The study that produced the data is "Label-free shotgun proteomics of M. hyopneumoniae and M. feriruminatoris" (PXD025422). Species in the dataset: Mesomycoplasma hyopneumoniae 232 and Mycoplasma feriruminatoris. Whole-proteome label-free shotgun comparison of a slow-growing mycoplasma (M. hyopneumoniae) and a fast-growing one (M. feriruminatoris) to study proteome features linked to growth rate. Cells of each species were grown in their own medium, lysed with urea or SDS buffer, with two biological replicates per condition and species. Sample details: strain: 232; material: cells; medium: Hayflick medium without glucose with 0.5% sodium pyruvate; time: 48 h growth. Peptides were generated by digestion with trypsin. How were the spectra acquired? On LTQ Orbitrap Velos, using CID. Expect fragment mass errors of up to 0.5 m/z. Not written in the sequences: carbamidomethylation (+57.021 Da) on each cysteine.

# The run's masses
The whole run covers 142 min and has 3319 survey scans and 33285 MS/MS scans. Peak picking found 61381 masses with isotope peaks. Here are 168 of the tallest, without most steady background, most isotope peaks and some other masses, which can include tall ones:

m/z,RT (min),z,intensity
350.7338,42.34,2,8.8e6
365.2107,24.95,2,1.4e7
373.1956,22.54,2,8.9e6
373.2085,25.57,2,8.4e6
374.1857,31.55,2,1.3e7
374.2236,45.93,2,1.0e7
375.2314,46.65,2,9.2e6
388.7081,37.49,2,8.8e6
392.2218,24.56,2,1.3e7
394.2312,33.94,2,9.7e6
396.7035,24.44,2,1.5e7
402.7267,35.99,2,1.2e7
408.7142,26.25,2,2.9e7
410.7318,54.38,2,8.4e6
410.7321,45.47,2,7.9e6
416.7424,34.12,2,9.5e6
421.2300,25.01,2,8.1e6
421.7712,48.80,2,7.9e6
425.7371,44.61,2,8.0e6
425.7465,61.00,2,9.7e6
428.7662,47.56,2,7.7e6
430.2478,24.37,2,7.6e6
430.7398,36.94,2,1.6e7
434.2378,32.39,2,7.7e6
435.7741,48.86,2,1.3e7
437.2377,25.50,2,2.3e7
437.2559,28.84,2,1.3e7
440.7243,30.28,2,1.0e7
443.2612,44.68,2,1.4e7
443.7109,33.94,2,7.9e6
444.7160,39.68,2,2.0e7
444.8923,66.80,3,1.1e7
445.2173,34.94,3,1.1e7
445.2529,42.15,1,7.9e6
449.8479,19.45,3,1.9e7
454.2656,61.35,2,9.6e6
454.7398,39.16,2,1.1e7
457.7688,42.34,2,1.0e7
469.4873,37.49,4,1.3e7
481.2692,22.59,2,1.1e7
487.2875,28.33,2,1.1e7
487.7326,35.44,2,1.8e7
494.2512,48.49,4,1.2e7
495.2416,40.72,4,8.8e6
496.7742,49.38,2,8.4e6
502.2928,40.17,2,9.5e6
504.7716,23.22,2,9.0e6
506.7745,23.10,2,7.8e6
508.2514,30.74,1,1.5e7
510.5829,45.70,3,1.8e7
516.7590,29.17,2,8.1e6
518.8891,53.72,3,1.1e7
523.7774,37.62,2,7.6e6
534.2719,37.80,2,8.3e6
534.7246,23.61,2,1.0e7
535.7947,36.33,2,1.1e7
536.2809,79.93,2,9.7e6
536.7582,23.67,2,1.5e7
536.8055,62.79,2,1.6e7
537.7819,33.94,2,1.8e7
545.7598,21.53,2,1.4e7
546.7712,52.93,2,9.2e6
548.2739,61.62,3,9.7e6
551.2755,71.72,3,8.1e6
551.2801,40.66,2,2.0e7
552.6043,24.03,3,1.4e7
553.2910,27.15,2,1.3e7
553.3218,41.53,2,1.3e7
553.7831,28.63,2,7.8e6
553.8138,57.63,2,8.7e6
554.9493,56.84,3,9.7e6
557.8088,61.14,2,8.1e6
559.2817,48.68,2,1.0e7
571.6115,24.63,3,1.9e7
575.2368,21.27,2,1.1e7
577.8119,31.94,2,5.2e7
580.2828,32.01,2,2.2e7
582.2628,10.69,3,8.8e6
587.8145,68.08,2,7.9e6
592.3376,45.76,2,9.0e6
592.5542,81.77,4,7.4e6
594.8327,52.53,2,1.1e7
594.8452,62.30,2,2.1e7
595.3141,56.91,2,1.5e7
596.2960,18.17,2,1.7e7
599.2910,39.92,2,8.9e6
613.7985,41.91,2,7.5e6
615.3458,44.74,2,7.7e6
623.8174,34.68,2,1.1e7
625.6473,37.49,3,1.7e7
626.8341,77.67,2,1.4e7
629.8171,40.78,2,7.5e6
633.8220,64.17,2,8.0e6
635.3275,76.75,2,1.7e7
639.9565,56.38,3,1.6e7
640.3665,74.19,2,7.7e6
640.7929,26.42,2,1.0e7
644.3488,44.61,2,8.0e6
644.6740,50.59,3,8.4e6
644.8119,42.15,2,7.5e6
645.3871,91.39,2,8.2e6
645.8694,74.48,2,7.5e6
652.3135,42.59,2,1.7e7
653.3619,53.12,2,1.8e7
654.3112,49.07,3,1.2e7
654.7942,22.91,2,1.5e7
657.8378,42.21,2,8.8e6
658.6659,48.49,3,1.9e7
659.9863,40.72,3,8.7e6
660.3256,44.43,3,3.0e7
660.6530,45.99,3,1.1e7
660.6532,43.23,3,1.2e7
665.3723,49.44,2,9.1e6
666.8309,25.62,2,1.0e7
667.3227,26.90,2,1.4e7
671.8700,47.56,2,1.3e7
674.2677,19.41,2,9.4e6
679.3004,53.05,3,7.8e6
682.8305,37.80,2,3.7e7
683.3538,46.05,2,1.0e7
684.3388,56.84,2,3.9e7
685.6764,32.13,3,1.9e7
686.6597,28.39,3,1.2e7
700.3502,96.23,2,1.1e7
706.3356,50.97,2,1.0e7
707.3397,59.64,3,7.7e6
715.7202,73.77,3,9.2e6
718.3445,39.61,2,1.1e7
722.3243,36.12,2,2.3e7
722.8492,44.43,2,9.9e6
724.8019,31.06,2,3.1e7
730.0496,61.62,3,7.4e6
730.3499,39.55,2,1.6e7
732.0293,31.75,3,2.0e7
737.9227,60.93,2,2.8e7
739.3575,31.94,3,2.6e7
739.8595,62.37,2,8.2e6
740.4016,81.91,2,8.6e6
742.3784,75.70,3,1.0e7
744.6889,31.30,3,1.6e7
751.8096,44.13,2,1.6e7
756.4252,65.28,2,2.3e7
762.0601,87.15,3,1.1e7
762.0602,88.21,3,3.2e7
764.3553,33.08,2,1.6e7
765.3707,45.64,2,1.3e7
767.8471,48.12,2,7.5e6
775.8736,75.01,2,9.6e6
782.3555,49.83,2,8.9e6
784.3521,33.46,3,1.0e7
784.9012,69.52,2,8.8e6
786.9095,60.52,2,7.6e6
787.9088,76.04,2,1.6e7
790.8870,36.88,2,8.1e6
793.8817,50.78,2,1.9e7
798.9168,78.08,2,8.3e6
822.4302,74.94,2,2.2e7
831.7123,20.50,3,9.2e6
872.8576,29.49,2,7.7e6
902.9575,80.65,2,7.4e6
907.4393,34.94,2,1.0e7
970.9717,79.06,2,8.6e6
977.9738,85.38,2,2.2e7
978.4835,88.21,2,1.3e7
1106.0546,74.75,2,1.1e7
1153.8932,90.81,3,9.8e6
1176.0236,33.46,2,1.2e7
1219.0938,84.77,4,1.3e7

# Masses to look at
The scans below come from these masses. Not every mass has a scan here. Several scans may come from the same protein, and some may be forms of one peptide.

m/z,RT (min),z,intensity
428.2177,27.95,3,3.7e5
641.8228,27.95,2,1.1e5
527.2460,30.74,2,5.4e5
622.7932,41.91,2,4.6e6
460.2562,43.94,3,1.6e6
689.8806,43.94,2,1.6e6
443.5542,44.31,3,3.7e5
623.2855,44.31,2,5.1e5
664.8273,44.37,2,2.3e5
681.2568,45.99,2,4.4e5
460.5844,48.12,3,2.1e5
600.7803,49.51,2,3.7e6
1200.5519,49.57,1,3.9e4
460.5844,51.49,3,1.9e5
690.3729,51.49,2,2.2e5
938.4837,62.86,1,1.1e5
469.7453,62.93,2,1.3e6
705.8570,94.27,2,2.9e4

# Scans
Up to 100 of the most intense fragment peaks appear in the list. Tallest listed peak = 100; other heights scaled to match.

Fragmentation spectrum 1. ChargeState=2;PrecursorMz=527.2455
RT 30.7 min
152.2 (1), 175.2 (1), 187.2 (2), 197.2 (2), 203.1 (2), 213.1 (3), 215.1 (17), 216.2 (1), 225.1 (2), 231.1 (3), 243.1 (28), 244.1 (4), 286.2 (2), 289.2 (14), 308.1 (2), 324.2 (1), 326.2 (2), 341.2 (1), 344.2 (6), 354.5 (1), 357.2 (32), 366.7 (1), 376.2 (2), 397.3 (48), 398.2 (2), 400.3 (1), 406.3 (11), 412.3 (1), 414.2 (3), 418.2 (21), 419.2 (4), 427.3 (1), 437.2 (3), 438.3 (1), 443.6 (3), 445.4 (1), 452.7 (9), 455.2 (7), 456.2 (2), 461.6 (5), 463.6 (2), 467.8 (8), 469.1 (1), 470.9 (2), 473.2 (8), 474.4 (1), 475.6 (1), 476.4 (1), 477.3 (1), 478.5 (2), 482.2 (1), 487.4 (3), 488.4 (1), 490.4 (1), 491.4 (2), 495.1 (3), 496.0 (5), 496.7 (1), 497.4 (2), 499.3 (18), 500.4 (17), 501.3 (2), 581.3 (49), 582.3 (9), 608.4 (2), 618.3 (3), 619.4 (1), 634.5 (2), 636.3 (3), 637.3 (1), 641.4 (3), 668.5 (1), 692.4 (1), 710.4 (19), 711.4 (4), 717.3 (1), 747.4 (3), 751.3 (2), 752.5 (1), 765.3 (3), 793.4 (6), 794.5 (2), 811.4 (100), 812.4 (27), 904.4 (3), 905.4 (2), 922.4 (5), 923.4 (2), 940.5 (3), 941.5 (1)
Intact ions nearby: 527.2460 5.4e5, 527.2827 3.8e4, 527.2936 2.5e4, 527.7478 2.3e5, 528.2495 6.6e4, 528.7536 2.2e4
Marked peaks:
289.2	y3 +GGR
418.2	y4 +E
581.3	y5 +Y
710.4	y6 +E
811.4	y7 +T
406.3	y7^2+
940.5	y8 +E
470.9	y8^2+
243.1	b2 +LE
344.2	b3 +T
473.2	b4 +E
636.3	b5 +Y
765.3	b6 +E
793.4	y7-18
397.3	y7-18^2+
922.4	y8-18
455.2	b4-18
618.3	b5-18
747.4	b6-18
215.1	a2 or y2-17
419.2	y4 M+1
456.2	b4-18 M+1
474.4	b4 M+1
582.3	y5 M+1
619.4	b5-18 M+1
637.3	b5 M+1
711.4	y6 M+1
794.5	y7-18 M+1
812.4	y7 M+1
941.5	y8 M+1
Rank 1: LETEYEGGR
Est. probability: 0.99
Protein: Ribose-5-phosphate isomerase (mhp594, Q5ZZW3, Mesomycoplasma hyopneumoniae)

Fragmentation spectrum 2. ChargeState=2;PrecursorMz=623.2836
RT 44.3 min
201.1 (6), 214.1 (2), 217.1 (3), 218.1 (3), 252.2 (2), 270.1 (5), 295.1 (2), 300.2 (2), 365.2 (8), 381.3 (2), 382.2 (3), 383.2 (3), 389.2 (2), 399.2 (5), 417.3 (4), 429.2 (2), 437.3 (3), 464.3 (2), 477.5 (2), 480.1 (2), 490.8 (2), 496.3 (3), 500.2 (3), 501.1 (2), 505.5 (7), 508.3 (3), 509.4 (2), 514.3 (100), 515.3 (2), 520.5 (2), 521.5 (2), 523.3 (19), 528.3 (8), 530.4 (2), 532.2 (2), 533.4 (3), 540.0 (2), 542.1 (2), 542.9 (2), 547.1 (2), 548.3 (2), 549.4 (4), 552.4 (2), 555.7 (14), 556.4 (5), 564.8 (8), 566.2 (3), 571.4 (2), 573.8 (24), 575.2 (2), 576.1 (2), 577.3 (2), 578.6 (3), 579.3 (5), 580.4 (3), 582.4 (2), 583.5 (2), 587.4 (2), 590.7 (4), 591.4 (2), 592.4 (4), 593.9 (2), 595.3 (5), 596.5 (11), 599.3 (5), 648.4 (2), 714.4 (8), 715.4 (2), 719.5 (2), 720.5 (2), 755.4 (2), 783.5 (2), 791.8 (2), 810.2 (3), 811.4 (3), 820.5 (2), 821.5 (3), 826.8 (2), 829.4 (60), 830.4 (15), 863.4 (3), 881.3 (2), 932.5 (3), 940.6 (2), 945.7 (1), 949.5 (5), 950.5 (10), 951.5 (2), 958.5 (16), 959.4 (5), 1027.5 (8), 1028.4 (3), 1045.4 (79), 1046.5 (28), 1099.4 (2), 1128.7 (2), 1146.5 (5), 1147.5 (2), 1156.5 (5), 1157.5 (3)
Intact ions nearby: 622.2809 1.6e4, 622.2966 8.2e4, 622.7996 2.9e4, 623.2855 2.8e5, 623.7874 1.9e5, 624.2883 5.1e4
Marked peaks:
218.1	y2 +AK
365.2	y3 +F
528.3	y4 +Y
599.3	y5 +A
714.4	y6 +D
829.4	y7 +N(+0.98)
958.5	y8 +E
1045.4	y9 +S
523.3	y9^2+
1146.5	y10 +T
573.8	y10^2+
417.3	b4
532.2	b5 +N(+0.98)
582.4	y5-17
1027.5	y9-18
270.1	b3-18
399.2	b4-18
863.4	b8-18
389.2	a4
514.3	b5-18 or y9-18^2+
715.4	y6 M+1
830.4	y7 M+1
959.4	y8 M+1
1046.5	y9 M+1
1147.5	y10 M+1
Rank 1: VTSEN(+0.98)DAYFAK
Est. probability: 0.99
Protein: Ribose-5-phosphate isomerase (mhp594, Q5ZZW3, Mesomycoplasma hyopneumoniae)

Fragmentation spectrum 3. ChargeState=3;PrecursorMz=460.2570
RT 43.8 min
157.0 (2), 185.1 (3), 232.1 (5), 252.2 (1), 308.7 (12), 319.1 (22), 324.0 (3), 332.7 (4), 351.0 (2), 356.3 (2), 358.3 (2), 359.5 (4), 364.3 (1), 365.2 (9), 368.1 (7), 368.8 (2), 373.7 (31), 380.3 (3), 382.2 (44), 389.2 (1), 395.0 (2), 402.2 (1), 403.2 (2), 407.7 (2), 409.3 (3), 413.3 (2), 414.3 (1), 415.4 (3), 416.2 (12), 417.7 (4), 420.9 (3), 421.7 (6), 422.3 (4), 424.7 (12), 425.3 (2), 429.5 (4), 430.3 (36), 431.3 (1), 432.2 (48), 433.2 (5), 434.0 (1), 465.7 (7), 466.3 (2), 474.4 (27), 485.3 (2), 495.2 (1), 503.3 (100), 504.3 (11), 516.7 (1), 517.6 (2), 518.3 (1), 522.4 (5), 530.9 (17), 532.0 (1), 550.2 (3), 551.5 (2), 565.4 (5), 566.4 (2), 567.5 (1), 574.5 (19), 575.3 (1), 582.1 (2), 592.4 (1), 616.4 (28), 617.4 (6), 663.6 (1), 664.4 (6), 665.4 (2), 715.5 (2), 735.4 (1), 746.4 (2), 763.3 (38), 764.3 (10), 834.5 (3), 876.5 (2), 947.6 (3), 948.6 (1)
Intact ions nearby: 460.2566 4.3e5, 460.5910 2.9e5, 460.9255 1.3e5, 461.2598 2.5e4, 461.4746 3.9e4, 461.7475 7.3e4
Marked peaks:
232.1	y2 +GR
319.1	y3 +S
432.2	y4 +L
503.3	y5 +A
616.4	y6 +I
308.7	y6^2+
715.5	y7 +V
358.3	y7^2+
415.4	y8^2+ +N
365.2	b3 +LHN
550.2	b5 +NA
664.4	b6 +N
332.7	b6^2+
763.3	b7 +V
382.2	b7^2+
876.5	b8 +I
947.6	b9 +A
474.4	b9^2+
530.9	b10^2+ +L
574.5	b11^2+ +S
485.3	y5-18
433.2	y4 M+1
504.3	y5 M+1
617.4	y6 M+1
665.4	b6 M+1
764.3	b7 M+1
948.6	b9 M+1
Rank 1: LHNNANVIALSGR
Est. probability: 0.99
Protein: Ribose-5-phosphate isomerase (mhp594, Q5ZZW3, Mesomycoplasma hyopneumoniae)

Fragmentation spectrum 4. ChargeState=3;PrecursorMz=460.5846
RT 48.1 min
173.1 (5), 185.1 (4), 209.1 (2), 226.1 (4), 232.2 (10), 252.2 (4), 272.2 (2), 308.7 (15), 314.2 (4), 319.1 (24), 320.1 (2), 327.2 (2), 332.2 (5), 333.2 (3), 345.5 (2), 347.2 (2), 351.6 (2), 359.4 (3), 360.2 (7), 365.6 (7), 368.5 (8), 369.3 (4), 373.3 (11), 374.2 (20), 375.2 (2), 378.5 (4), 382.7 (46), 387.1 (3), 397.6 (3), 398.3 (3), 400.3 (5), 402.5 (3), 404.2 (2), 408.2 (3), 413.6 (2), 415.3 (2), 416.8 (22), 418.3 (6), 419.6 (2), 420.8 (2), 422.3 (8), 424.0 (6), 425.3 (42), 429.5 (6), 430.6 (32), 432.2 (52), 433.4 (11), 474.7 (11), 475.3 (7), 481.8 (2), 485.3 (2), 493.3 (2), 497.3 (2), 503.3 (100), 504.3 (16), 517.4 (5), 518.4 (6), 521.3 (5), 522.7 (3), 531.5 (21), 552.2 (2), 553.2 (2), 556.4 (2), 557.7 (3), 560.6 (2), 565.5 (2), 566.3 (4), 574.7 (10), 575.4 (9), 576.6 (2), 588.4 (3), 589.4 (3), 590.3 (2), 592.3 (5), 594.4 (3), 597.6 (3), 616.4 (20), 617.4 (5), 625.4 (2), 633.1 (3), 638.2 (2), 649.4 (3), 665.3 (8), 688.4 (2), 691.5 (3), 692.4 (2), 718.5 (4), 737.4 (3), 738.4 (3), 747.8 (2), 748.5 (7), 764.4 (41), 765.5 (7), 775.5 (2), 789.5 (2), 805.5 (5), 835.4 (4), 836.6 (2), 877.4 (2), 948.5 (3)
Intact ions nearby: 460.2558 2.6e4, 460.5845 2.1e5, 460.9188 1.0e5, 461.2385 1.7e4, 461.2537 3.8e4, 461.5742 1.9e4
Compared with scan 3, this peptide measures about 0.98 Da heavier. Recurring here: that scan's b9^2+, b11^2+, y2, y3, y4, y5, y6 and y6^2+.
Marked peaks:
232.2	y2 +GR
319.1	y3 +S
432.2	y4 +L
503.3	y5 +A
616.4	y6 +I
308.7	y6^2+
665.3	b6
764.4	b7 +V
382.7	b7^2+
877.4	b8 +I
948.5	b9 +A
474.7	b9^2+
531.5	b10^2+ +L
574.7	b11^2+ +S
485.3	y5-18
347.2	b3-18
433.4	y4 M+1
504.3	y5 M+1
617.4	y6 M+1
765.5	b7 M+1
Rank 1: LHNN(+0.98)ANVIALSGR
Est. probability: 0.60
Other contenders: LHNNAN(+0.98)VIALSGR (prob. 0.25); LHN(+0.98)NANVIALSGR (prob. 0.15)
The site of the modification is ambiguous.
Protein: Ribose-5-phosphate isomerase (mhp594, Q5ZZW3, Mesomycoplasma hyopneumoniae)

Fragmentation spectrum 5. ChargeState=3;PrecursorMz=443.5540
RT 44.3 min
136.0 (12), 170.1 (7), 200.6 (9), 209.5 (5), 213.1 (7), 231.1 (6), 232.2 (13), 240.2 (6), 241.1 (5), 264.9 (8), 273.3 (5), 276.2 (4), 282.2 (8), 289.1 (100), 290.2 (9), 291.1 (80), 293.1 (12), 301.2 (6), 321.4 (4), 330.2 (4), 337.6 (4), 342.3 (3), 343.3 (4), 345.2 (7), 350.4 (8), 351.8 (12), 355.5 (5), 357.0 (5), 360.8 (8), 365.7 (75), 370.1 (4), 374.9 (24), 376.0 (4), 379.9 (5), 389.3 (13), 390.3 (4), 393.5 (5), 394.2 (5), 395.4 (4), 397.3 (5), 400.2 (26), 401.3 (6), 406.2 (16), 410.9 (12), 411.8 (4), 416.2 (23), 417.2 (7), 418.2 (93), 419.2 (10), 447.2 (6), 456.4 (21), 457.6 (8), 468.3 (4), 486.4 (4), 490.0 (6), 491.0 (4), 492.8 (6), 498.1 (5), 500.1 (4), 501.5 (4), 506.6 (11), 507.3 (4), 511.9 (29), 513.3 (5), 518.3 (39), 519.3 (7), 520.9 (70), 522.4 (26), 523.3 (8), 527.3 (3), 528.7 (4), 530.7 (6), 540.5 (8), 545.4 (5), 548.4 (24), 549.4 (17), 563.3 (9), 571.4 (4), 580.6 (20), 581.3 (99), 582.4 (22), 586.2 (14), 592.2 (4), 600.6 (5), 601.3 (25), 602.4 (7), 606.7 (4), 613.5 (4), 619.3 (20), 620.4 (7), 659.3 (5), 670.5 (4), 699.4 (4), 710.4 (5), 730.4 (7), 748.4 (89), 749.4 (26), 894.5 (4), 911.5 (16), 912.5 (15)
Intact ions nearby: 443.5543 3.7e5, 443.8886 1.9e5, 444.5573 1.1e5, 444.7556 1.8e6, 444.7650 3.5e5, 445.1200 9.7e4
Against scan 1, this peptide measures about 275.16 Da heavier. The peaks in common include that scan's y3, y4, y5 and y7^2+. Moved by the same mass: that scan's b2 to 518.3 (b4 here), b3 to 619.3 (b5 here), b4 to 748.4 (b6 here), b5 to 911.5 (b7 here).
Marked peaks:
232.2	y2 +GR
289.1	y3 +G
418.2	y4 +E
581.3	y5 +Y
291.1	y5^2+
406.2	y7^2+ +TE
527.3	y9^2+ +LE
276.2	b2 +KF
389.3	b3 +L
518.3	b4 +E
619.3	b5 +T
748.4	b6 +E
374.9	b6^2+
911.5	b7 +Y
456.4	b7^2+
520.9	b8^2+ +E
400.2	y4-18
563.3	y5-18
282.2	y5-18^2+
730.4	b6-18
365.7	b6-18^2+
511.9	b8-18^2+
136.0	Imm-Y
390.3	b3 M+1
401.3	y4-18 M+1
419.2	y4 M+1
519.3	b4 M+1
582.4	y5 M+1
620.4	b5 M+1
749.4	b6 M+1
Rank 1: KFLETEYEGGR
Est. probability: 0.99
Protein: Ribose-5-phosphate isomerase (mhp594, Q5ZZW3, Mesomycoplasma hyopneumoniae)

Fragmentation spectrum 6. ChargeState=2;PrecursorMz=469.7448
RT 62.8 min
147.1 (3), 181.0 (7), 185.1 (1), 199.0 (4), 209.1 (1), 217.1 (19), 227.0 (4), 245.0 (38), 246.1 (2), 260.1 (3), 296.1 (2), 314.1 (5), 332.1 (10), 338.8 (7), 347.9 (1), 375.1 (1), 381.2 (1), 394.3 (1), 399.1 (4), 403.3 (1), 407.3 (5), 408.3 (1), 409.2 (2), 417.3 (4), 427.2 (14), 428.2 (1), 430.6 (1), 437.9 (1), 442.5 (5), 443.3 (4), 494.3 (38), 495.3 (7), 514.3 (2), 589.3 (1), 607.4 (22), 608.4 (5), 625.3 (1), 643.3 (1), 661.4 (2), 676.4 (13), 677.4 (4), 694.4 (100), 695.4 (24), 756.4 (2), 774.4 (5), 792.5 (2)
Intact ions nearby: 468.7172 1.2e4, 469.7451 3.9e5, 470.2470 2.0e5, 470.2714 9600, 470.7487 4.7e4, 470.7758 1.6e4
Marked peaks:
147.1	y1 +K
260.1	y2 +I
407.3	y3 +F
494.3	y4 +S
607.4	y5 +I
694.4	y6 +S
245.0	b2 +DE
332.1	b3 +S
676.4	y6-18
227.0	b2-18
314.1	b3-18
427.2	b4-18
514.3	b5-18
774.4	b7-18
217.1	a2
408.3	y3 M+1
428.2	b4-18 M+1
495.3	y4 M+1
608.4	y5 M+1
695.4	y6 M+1
Rank 1: DESISFIK
Est. probability: 0.99
Protein: Ribose-5-phosphate isomerase (mhp594, Q5ZZW3, Mesomycoplasma hyopneumoniae)

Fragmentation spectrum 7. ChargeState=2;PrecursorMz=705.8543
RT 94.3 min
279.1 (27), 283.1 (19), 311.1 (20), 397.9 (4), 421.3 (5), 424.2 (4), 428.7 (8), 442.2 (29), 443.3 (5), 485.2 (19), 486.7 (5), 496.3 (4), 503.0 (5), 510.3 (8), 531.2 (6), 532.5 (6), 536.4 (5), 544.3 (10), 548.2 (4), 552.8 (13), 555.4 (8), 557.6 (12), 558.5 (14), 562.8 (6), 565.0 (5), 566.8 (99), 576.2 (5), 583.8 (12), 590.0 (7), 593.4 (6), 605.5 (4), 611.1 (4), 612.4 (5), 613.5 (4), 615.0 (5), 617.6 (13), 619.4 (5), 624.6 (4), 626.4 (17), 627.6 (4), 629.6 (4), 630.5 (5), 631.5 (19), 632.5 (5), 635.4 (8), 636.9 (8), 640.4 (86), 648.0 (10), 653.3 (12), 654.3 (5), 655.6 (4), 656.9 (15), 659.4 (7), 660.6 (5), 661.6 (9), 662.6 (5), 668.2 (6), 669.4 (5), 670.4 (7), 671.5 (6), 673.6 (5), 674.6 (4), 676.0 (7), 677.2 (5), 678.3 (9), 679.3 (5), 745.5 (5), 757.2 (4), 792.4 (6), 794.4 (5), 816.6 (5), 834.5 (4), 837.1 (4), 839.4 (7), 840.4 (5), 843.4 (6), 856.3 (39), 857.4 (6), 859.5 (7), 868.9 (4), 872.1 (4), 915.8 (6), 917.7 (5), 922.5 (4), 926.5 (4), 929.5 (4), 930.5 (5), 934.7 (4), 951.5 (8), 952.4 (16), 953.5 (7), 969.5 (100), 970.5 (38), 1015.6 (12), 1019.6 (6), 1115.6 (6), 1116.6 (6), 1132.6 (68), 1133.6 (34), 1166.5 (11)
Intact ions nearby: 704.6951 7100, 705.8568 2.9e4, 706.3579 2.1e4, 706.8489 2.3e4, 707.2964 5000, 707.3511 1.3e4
Marked peaks: none
Rank 1: not identified

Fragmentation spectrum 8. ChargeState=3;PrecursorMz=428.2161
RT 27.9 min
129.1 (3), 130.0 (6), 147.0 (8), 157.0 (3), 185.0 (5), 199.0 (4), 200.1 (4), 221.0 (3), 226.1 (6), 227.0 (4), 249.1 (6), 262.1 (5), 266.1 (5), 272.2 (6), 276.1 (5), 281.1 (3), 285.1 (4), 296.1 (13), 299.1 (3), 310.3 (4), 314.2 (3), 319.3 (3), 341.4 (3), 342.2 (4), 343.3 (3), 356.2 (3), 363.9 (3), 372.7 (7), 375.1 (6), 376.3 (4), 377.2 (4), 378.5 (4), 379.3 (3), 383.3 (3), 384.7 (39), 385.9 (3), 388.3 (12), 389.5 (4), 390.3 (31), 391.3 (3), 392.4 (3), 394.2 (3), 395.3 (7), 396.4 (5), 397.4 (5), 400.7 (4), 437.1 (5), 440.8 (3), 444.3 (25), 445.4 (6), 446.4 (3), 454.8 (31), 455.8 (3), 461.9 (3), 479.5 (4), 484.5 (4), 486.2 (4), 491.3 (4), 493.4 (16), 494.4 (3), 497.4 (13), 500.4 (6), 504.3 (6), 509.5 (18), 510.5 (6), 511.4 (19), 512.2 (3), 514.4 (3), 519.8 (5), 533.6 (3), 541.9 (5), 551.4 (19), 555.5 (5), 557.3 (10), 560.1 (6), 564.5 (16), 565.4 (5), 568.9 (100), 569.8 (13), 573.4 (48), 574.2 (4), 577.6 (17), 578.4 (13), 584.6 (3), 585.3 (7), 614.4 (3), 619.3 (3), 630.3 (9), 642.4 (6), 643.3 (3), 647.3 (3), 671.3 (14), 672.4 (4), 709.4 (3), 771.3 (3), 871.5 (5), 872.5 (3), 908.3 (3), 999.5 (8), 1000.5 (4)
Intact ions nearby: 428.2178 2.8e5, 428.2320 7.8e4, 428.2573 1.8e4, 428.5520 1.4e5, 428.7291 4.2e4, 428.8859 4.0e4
Marked peaks:
262.1	y2 +DK
504.3	y4 +EL
619.3	y5 +D
509.5	y8^2+ +ERI
573.4	y9^2+ +Q
266.1	b2 +HQ
395.3	b3 +E
551.4	b4 +R
390.3	b6^2+ +ID
454.8	b7^2+ +E
511.4	b8^2+ +L
568.9	b9^2+ +D
564.5	y9-18^2+
Rank 1: HQERIDELDK
Est. probability: 0.99
Protein: Ribose-5-phosphate isomerase (mhp594, Q5ZZW3, Mesomycoplasma hyopneumoniae)

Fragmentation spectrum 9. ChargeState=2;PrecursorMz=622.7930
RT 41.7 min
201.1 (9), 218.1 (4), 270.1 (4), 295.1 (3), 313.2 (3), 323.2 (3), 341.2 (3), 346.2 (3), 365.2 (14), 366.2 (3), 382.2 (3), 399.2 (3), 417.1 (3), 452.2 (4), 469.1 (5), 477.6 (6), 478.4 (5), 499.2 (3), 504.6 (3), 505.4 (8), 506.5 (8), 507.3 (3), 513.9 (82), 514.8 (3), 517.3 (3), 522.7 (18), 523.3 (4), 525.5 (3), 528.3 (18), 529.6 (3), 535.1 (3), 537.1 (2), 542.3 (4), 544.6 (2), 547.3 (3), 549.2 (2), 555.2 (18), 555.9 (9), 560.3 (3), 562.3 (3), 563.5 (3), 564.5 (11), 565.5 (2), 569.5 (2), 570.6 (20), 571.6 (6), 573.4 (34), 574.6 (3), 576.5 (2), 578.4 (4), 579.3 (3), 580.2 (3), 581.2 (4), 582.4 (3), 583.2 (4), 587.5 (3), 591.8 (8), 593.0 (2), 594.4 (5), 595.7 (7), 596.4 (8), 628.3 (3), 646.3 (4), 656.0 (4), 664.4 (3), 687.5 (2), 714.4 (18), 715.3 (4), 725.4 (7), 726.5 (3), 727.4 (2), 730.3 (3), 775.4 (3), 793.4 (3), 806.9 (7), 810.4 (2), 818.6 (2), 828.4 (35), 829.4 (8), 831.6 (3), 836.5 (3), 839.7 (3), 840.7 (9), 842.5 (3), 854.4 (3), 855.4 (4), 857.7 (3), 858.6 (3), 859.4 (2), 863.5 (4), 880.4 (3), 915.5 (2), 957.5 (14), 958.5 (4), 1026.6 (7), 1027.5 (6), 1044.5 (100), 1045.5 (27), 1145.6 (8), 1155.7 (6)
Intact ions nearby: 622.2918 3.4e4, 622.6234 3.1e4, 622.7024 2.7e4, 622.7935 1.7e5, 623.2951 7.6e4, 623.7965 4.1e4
Relative to scan 2, the neutral mass is about 0.98 Da lighter. The peaks in common include scan 2's y2, y3, y4, y6 and y10^2+.
Marked peaks:
218.1	y2 +AK
365.2	y3 +F
528.3	y4 +Y
714.4	y6 +DA
828.4	y7 +N
957.5	y8 +E
1044.5	y9 +S
522.7	y9^2+
1145.6	y10 +T
573.4	y10^2+
201.1	b2 +VT
646.3	b6
880.4	b8 +AY
810.4	y7-18
1026.6	y9-18
513.9	y9-18^2+
564.5	y10-18^2+
270.1	b3-18
399.2	b4-18
628.3	b6-18
863.5	b8-17
366.2	y3 M+1
715.3	y6 M+1
829.4	y7 M+1
958.5	y8 M+1
1045.5	y9 M+1
Rank 1: VTSENDAYFAK
Est. probability: 0.99
Protein: Ribose-5-phosphate isomerase (mhp594, Q5ZZW3, Mesomycoplasma hyopneumoniae)

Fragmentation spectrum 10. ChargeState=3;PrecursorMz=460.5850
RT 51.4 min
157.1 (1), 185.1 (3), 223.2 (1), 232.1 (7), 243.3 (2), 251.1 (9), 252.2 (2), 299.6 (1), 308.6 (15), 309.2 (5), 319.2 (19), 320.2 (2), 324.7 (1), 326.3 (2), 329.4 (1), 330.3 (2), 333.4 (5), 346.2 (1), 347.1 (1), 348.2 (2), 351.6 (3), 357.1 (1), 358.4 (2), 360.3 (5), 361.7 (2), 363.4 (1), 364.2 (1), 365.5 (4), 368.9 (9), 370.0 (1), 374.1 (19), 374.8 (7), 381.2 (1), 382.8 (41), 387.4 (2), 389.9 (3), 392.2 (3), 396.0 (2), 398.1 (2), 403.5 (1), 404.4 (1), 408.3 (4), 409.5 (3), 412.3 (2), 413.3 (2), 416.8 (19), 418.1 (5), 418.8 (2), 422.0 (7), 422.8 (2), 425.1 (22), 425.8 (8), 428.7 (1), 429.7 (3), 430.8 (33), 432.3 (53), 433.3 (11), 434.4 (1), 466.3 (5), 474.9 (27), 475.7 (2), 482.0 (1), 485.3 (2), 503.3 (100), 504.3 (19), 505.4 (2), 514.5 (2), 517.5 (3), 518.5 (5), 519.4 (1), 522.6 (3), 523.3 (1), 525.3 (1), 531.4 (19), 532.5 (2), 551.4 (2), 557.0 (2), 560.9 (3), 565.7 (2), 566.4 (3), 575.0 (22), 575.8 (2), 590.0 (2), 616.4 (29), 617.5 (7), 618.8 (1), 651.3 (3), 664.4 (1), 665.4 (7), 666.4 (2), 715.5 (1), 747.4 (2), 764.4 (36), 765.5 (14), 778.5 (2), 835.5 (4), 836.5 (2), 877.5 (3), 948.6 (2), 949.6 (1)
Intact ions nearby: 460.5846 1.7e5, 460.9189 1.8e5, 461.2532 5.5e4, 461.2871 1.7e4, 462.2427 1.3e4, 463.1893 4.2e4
Against scan 3, the neutral mass is about 0.98 Da heavier. The peaks in common include scan 3's b9^2+, y2, y3, y4, y5, y6 and y6^2+.
Marked peaks:
232.1	y2 +GR
319.2	y3 +S
432.3	y4 +L
503.3	y5 +A
616.4	y6 +I
308.6	y6^2+
251.1	b2 +LH
665.4	b6
764.4	b7 +V
382.8	b7^2+
877.5	b8 +I
948.6	b9 +A
474.9	b9^2+
531.4	b10^2+ +L
575.0	b11^2+ +S
348.2	b3-17
433.3	y4 M+1
504.3	y5 M+1
617.5	y6 M+1
666.4	b6 M+1
765.5	b7 M+1
949.6	b9 M+1
Rank 1: LHNN(+0.98)ANVIALSGR
Est. probability: 0.60
Other contenders: LHN(+0.98)NANVIALSGR (prob. 0.15); LHNNAN(+0.98)VIALSGR (prob. 0.15)
The site of the modification is ambiguous.
Protein: Ribose-5-phosphate isomerase (mhp594, Q5ZZW3, Mesomycoplasma hyopneumoniae)

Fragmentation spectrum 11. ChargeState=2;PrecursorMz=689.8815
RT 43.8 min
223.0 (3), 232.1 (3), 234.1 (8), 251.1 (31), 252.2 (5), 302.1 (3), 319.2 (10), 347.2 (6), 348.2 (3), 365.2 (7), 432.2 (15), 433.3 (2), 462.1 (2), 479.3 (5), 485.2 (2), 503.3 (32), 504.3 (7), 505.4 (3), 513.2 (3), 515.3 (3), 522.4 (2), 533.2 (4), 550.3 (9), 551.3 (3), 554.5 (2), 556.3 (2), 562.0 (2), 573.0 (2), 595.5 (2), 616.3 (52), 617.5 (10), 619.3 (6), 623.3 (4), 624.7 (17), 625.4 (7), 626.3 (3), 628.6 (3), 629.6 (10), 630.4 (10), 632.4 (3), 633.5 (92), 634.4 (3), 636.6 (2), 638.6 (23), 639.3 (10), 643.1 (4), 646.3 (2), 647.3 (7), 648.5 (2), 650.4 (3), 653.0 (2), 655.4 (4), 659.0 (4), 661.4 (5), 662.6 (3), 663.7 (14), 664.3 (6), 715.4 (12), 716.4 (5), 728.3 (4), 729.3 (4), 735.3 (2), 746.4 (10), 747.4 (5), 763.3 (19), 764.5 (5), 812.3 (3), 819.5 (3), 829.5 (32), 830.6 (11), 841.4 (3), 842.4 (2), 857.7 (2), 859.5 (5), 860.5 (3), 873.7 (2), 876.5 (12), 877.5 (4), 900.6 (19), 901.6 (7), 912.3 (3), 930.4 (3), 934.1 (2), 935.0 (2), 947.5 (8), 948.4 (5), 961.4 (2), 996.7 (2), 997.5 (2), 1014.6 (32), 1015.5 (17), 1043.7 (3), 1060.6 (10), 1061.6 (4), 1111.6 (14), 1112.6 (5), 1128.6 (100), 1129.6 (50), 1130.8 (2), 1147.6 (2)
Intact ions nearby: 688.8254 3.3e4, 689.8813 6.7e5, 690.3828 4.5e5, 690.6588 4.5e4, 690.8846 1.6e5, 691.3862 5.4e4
The same neutral mass as scan 3, in a different charge state and at about the same time. The peaks in common include scan 3's b8, b9, y2, y3, y4, y5, y6 and y7.
Marked peaks:
232.1	y2 +GR
319.2	y3 +S
432.2	y4 +L
503.3	y5 +A
616.3	y6 +I
715.4	y7 +V
829.5	y8 +N
900.6	y9 +A
1014.6	y10 +N
1128.6	y11 +N
633.5	y12^2+ +H
251.1	b2 +LH
365.2	b3 +N
479.3	b4 +N
550.3	b5 +A
664.3	b6 +N
763.3	b7 +V
876.5	b8 +I
947.5	b9 +A
1060.6	b10 +L
1147.6	b11 +S
302.1	y3-17
485.2	y5-18
997.5	y10-17
1111.6	y11-17
234.1	b2-17
347.2	b3-18
462.1	b4-17
533.2	b5-17
646.3	b6-18
647.3	b6-17
746.4	b7-17
930.4	b9-17
433.3	y4 M+1
504.3	y5 M+1
551.3	b5 M+1
617.5	y6 M+1
648.5	b6-17 M+1
716.4	y7 M+1
747.4	b7-17 M+1
764.5	b7 M+1
830.6	y8 M+1
877.5	b8 M+1
901.6	y9 M+1
948.4	b9 M+1
1015.5	y10 M+1
1061.6	b10 M+1
1112.6	y11-17 M+1
1129.6	y11 M+1
Rank 1: LHNNANVIALSGR
Est. probability: 0.99
Protein: Ribose-5-phosphate isomerase (mhp594, Q5ZZW3, Mesomycoplasma hyopneumoniae)

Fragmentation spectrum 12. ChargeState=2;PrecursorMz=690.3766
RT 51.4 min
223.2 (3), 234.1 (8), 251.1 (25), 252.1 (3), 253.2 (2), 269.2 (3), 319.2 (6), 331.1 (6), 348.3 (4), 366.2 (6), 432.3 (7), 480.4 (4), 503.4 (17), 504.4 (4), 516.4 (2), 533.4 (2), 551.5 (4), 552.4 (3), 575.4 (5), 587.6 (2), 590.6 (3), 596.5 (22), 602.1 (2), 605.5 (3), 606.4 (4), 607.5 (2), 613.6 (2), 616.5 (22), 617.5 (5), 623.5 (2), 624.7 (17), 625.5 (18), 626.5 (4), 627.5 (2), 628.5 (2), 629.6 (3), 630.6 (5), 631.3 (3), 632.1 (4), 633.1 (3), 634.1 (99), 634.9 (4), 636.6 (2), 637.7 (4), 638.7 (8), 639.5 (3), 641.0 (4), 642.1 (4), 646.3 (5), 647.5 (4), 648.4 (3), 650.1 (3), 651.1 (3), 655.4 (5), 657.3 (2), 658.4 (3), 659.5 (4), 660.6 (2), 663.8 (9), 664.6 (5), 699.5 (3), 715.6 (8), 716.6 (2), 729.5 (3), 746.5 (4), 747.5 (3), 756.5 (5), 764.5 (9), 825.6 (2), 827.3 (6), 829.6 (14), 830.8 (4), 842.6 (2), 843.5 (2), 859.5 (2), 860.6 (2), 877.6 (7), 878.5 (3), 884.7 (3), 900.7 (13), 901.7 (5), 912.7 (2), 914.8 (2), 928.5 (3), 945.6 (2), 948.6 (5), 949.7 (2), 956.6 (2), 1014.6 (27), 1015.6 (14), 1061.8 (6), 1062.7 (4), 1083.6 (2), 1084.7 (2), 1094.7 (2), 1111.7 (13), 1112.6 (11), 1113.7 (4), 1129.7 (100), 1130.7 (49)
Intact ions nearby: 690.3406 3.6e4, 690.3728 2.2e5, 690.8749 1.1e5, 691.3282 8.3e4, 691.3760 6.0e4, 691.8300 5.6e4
Compared with scan 3, the neutral mass is about 0.99 Da heavier. Shared peaks include scan 3's y3, y4, y5, y6 and y7.
Marked peaks:
319.2	y3 +SGR
432.3	y4 +L
503.4	y5 +A
616.5	y6 +I
715.6	y7 +V
829.6	y8 +N
900.7	y9 +A
1014.6	y10 +N
1129.7	y11 +N(+0.98)
634.1	y12^2+ +H
251.1	b2 +LH
366.2	b3 +N(+0.98)
480.4	b4 +N
764.5	b7 +ANV
948.6	b9 +IA
1111.7	y11-18
348.3	b3-18
746.5	b7-18
859.5	b8-18
860.6	b8-17
223.2	a2
504.4	y5 M+1
617.5	y6 M+1
716.6	y7 M+1
830.8	y8 M+1
901.7	y9 M+1
949.7	b9 M+1
1015.6	y10 M+1
1130.7	y11 M+1
Rank 1: LHN(+0.98)NANVIALSGR
Est. probability: 0.85
Other contenders: LHNN(+0.98)ANVIALSGR (prob. 0.10)
The site of the modification is ambiguous.
Protein: Ribose-5-phosphate isomerase (mhp594, Q5ZZW3, Mesomycoplasma hyopneumoniae)

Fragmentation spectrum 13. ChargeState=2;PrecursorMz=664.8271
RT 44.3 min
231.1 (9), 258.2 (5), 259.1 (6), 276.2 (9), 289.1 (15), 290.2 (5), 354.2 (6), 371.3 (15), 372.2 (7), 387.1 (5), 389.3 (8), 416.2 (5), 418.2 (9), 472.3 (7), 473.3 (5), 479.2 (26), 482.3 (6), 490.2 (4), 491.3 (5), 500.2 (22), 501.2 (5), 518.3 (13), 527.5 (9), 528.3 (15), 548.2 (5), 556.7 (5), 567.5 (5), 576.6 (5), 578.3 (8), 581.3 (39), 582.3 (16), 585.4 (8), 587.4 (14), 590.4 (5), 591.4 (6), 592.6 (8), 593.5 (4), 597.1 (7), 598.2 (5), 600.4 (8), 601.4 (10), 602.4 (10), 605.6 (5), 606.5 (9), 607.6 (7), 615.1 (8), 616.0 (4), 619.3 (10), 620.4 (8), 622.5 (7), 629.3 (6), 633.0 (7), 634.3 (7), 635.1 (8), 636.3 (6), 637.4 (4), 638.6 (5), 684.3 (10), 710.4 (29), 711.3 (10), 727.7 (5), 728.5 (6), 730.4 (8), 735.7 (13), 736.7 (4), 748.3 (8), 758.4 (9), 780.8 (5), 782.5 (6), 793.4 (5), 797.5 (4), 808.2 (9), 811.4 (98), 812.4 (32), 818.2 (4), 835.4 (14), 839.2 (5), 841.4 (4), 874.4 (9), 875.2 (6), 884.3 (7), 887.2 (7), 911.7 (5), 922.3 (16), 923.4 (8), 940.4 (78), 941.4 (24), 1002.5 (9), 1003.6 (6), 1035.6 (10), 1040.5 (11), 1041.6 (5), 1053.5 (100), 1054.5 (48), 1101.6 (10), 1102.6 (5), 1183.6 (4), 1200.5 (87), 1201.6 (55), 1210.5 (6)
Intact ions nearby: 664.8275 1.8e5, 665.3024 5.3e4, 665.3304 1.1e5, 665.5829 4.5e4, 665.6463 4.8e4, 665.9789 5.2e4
Same neutral mass as scan 5, in a different charge state and at about the same time. Shared peaks include that scan's b3, b4, b5, b6, y3, y4, y5 and y9^2+.
Marked peaks:
289.1	y3 +GGR
418.2	y4 +E
581.3	y5 +Y
710.4	y6 +E
811.4	y7 +T
940.4	y8 +E
1053.5	y9 +L
527.5	y9^2+
1200.5	y10 +F
276.2	b2 +KF
389.3	b3 +L
518.3	b4 +E
619.3	b5 +T
748.3	b6 +E
1040.5	b8 +YE
793.4	y7-18
258.2	b2-18
259.1	b2-17
371.3	b3-18
500.2	b4-18
601.4	b5-18
730.4	b6-18
490.2	a4
591.4	a5
582.3	y5 M+1
711.3	y6 M+1
812.4	y7 M+1
941.4	y8 M+1
1041.6	b8 M+1
1054.5	y9 M+1
1201.6	y10 M+1
Rank 1: KFLETEYEGGR
Est. probability: 0.99
Protein: Ribose-5-phosphate isomerase (mhp594, Q5ZZW3, Mesomycoplasma hyopneumoniae)

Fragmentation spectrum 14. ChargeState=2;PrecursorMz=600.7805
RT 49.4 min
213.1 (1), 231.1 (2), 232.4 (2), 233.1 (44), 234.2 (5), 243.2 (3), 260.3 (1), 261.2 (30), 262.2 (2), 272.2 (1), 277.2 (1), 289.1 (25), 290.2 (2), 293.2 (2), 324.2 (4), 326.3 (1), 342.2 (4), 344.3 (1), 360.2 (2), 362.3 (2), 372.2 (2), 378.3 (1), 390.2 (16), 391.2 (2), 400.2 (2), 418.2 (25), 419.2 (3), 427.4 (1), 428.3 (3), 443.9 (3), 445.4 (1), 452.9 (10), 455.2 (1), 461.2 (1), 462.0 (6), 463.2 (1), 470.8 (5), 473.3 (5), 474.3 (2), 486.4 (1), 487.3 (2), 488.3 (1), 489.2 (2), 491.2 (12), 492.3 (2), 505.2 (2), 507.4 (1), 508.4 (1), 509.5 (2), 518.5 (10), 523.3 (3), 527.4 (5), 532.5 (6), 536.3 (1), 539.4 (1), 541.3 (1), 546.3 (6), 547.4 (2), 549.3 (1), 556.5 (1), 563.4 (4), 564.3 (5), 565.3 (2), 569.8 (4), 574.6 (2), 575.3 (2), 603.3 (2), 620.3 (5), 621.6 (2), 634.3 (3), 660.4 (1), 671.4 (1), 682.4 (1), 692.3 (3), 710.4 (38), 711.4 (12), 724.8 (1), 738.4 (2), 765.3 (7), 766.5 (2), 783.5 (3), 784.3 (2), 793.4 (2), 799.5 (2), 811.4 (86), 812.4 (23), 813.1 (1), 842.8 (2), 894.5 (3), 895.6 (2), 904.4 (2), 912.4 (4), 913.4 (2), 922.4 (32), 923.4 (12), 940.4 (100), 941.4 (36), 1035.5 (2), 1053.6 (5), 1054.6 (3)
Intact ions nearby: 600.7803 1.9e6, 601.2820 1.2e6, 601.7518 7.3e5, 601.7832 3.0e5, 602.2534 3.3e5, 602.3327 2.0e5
Relative to scan 13, this peptide measures about 128.09 Da lighter. The peaks in common include scan 13's y3, y4, y6, y7, y8, y9 and y9^2+. Shifted by that mass: scan 13's b3 to 261.2 (b2 here), b4 to 390.2 (b3 here), b5 to 491.2 (b4 here), b6 to 620.3 (b5 here), b8 to 912.4 (b7 here).
Marked peaks:
289.1	y3 +GGR
418.2	y4 +E
710.4	y6 +EY
811.4	y7 +T
940.4	y8 +E
470.8	y8^2+
1053.6	y9 +L
527.4	y9^2+
261.2	b2 +FL
390.2	b3 +E
491.2	b4 +T
620.3	b5 +E
783.5	b6 +Y
912.4	b7 +E
400.2	y4-18
564.3	y5-17
692.3	y6-18
518.5	y9-18^2+
243.2	b2-18
372.2	b3-18
473.3	b4-18
765.3	b6-18
894.5	b7-18
233.1	a2
391.2	b3 M+1
419.2	y4 M+1
474.3	b4-18 M+1
492.3	b4 M+1
565.3	y5-17 M+1
711.4	y6 M+1
766.5	b6-18 M+1
784.3	b6 M+1
812.4	y7 M+1
895.6	b7-18 M+1
913.4	b7 M+1
941.4	y8 M+1
1054.6	y9 M+1
Rank 1: FLETEYEGGR
Est. probability: 0.99
Protein: Ribose-5-phosphate isomerase (mhp594, Q5ZZW3, Mesomycoplasma hyopneumoniae)

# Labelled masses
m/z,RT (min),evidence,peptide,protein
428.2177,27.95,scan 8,HQERIDELDK,mhp594
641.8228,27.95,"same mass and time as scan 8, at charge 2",HQERIDELDK,mhp594
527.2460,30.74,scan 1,LETEYEGGR,mhp594
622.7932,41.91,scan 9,VTSENDAYFAK,mhp594
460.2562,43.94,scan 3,LHNNANVIALSGR,mhp594
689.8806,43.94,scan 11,LHNNANVIALSGR,mhp594
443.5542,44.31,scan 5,KFLETEYEGGR,mhp594
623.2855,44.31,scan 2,VTSEN(+0.98)DAYFAK,mhp594
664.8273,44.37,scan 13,KFLETEYEGGR,mhp594
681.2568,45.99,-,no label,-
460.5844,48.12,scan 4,LHNN(+0.98)ANVIALSGR (site uncertain),mhp594
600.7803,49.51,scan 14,FLETEYEGGR,mhp594
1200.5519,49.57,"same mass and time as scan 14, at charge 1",FLETEYEGGR,mhp594
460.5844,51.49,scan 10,LHNN(+0.98)ANVIALSGR (site uncertain),mhp594
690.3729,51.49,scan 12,LHN(+0.98)NANVIALSGR (site uncertain),mhp594
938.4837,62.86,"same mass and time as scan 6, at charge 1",DESISFIK,mhp594
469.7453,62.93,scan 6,DESISFIK,mhp594
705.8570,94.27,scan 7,no label,-

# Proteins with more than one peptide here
- Scans 1, 2, 3, 4, 5, 6, 8, 9, 10, 11, 12, 13 and 14: 7 peptides of Ribose-5-phosphate isomerase (mhp594, Q5ZZW3, Mesomycoplasma hyopneumoniae). These scans cover residues 88-111 and 116-144 of its 144 residues.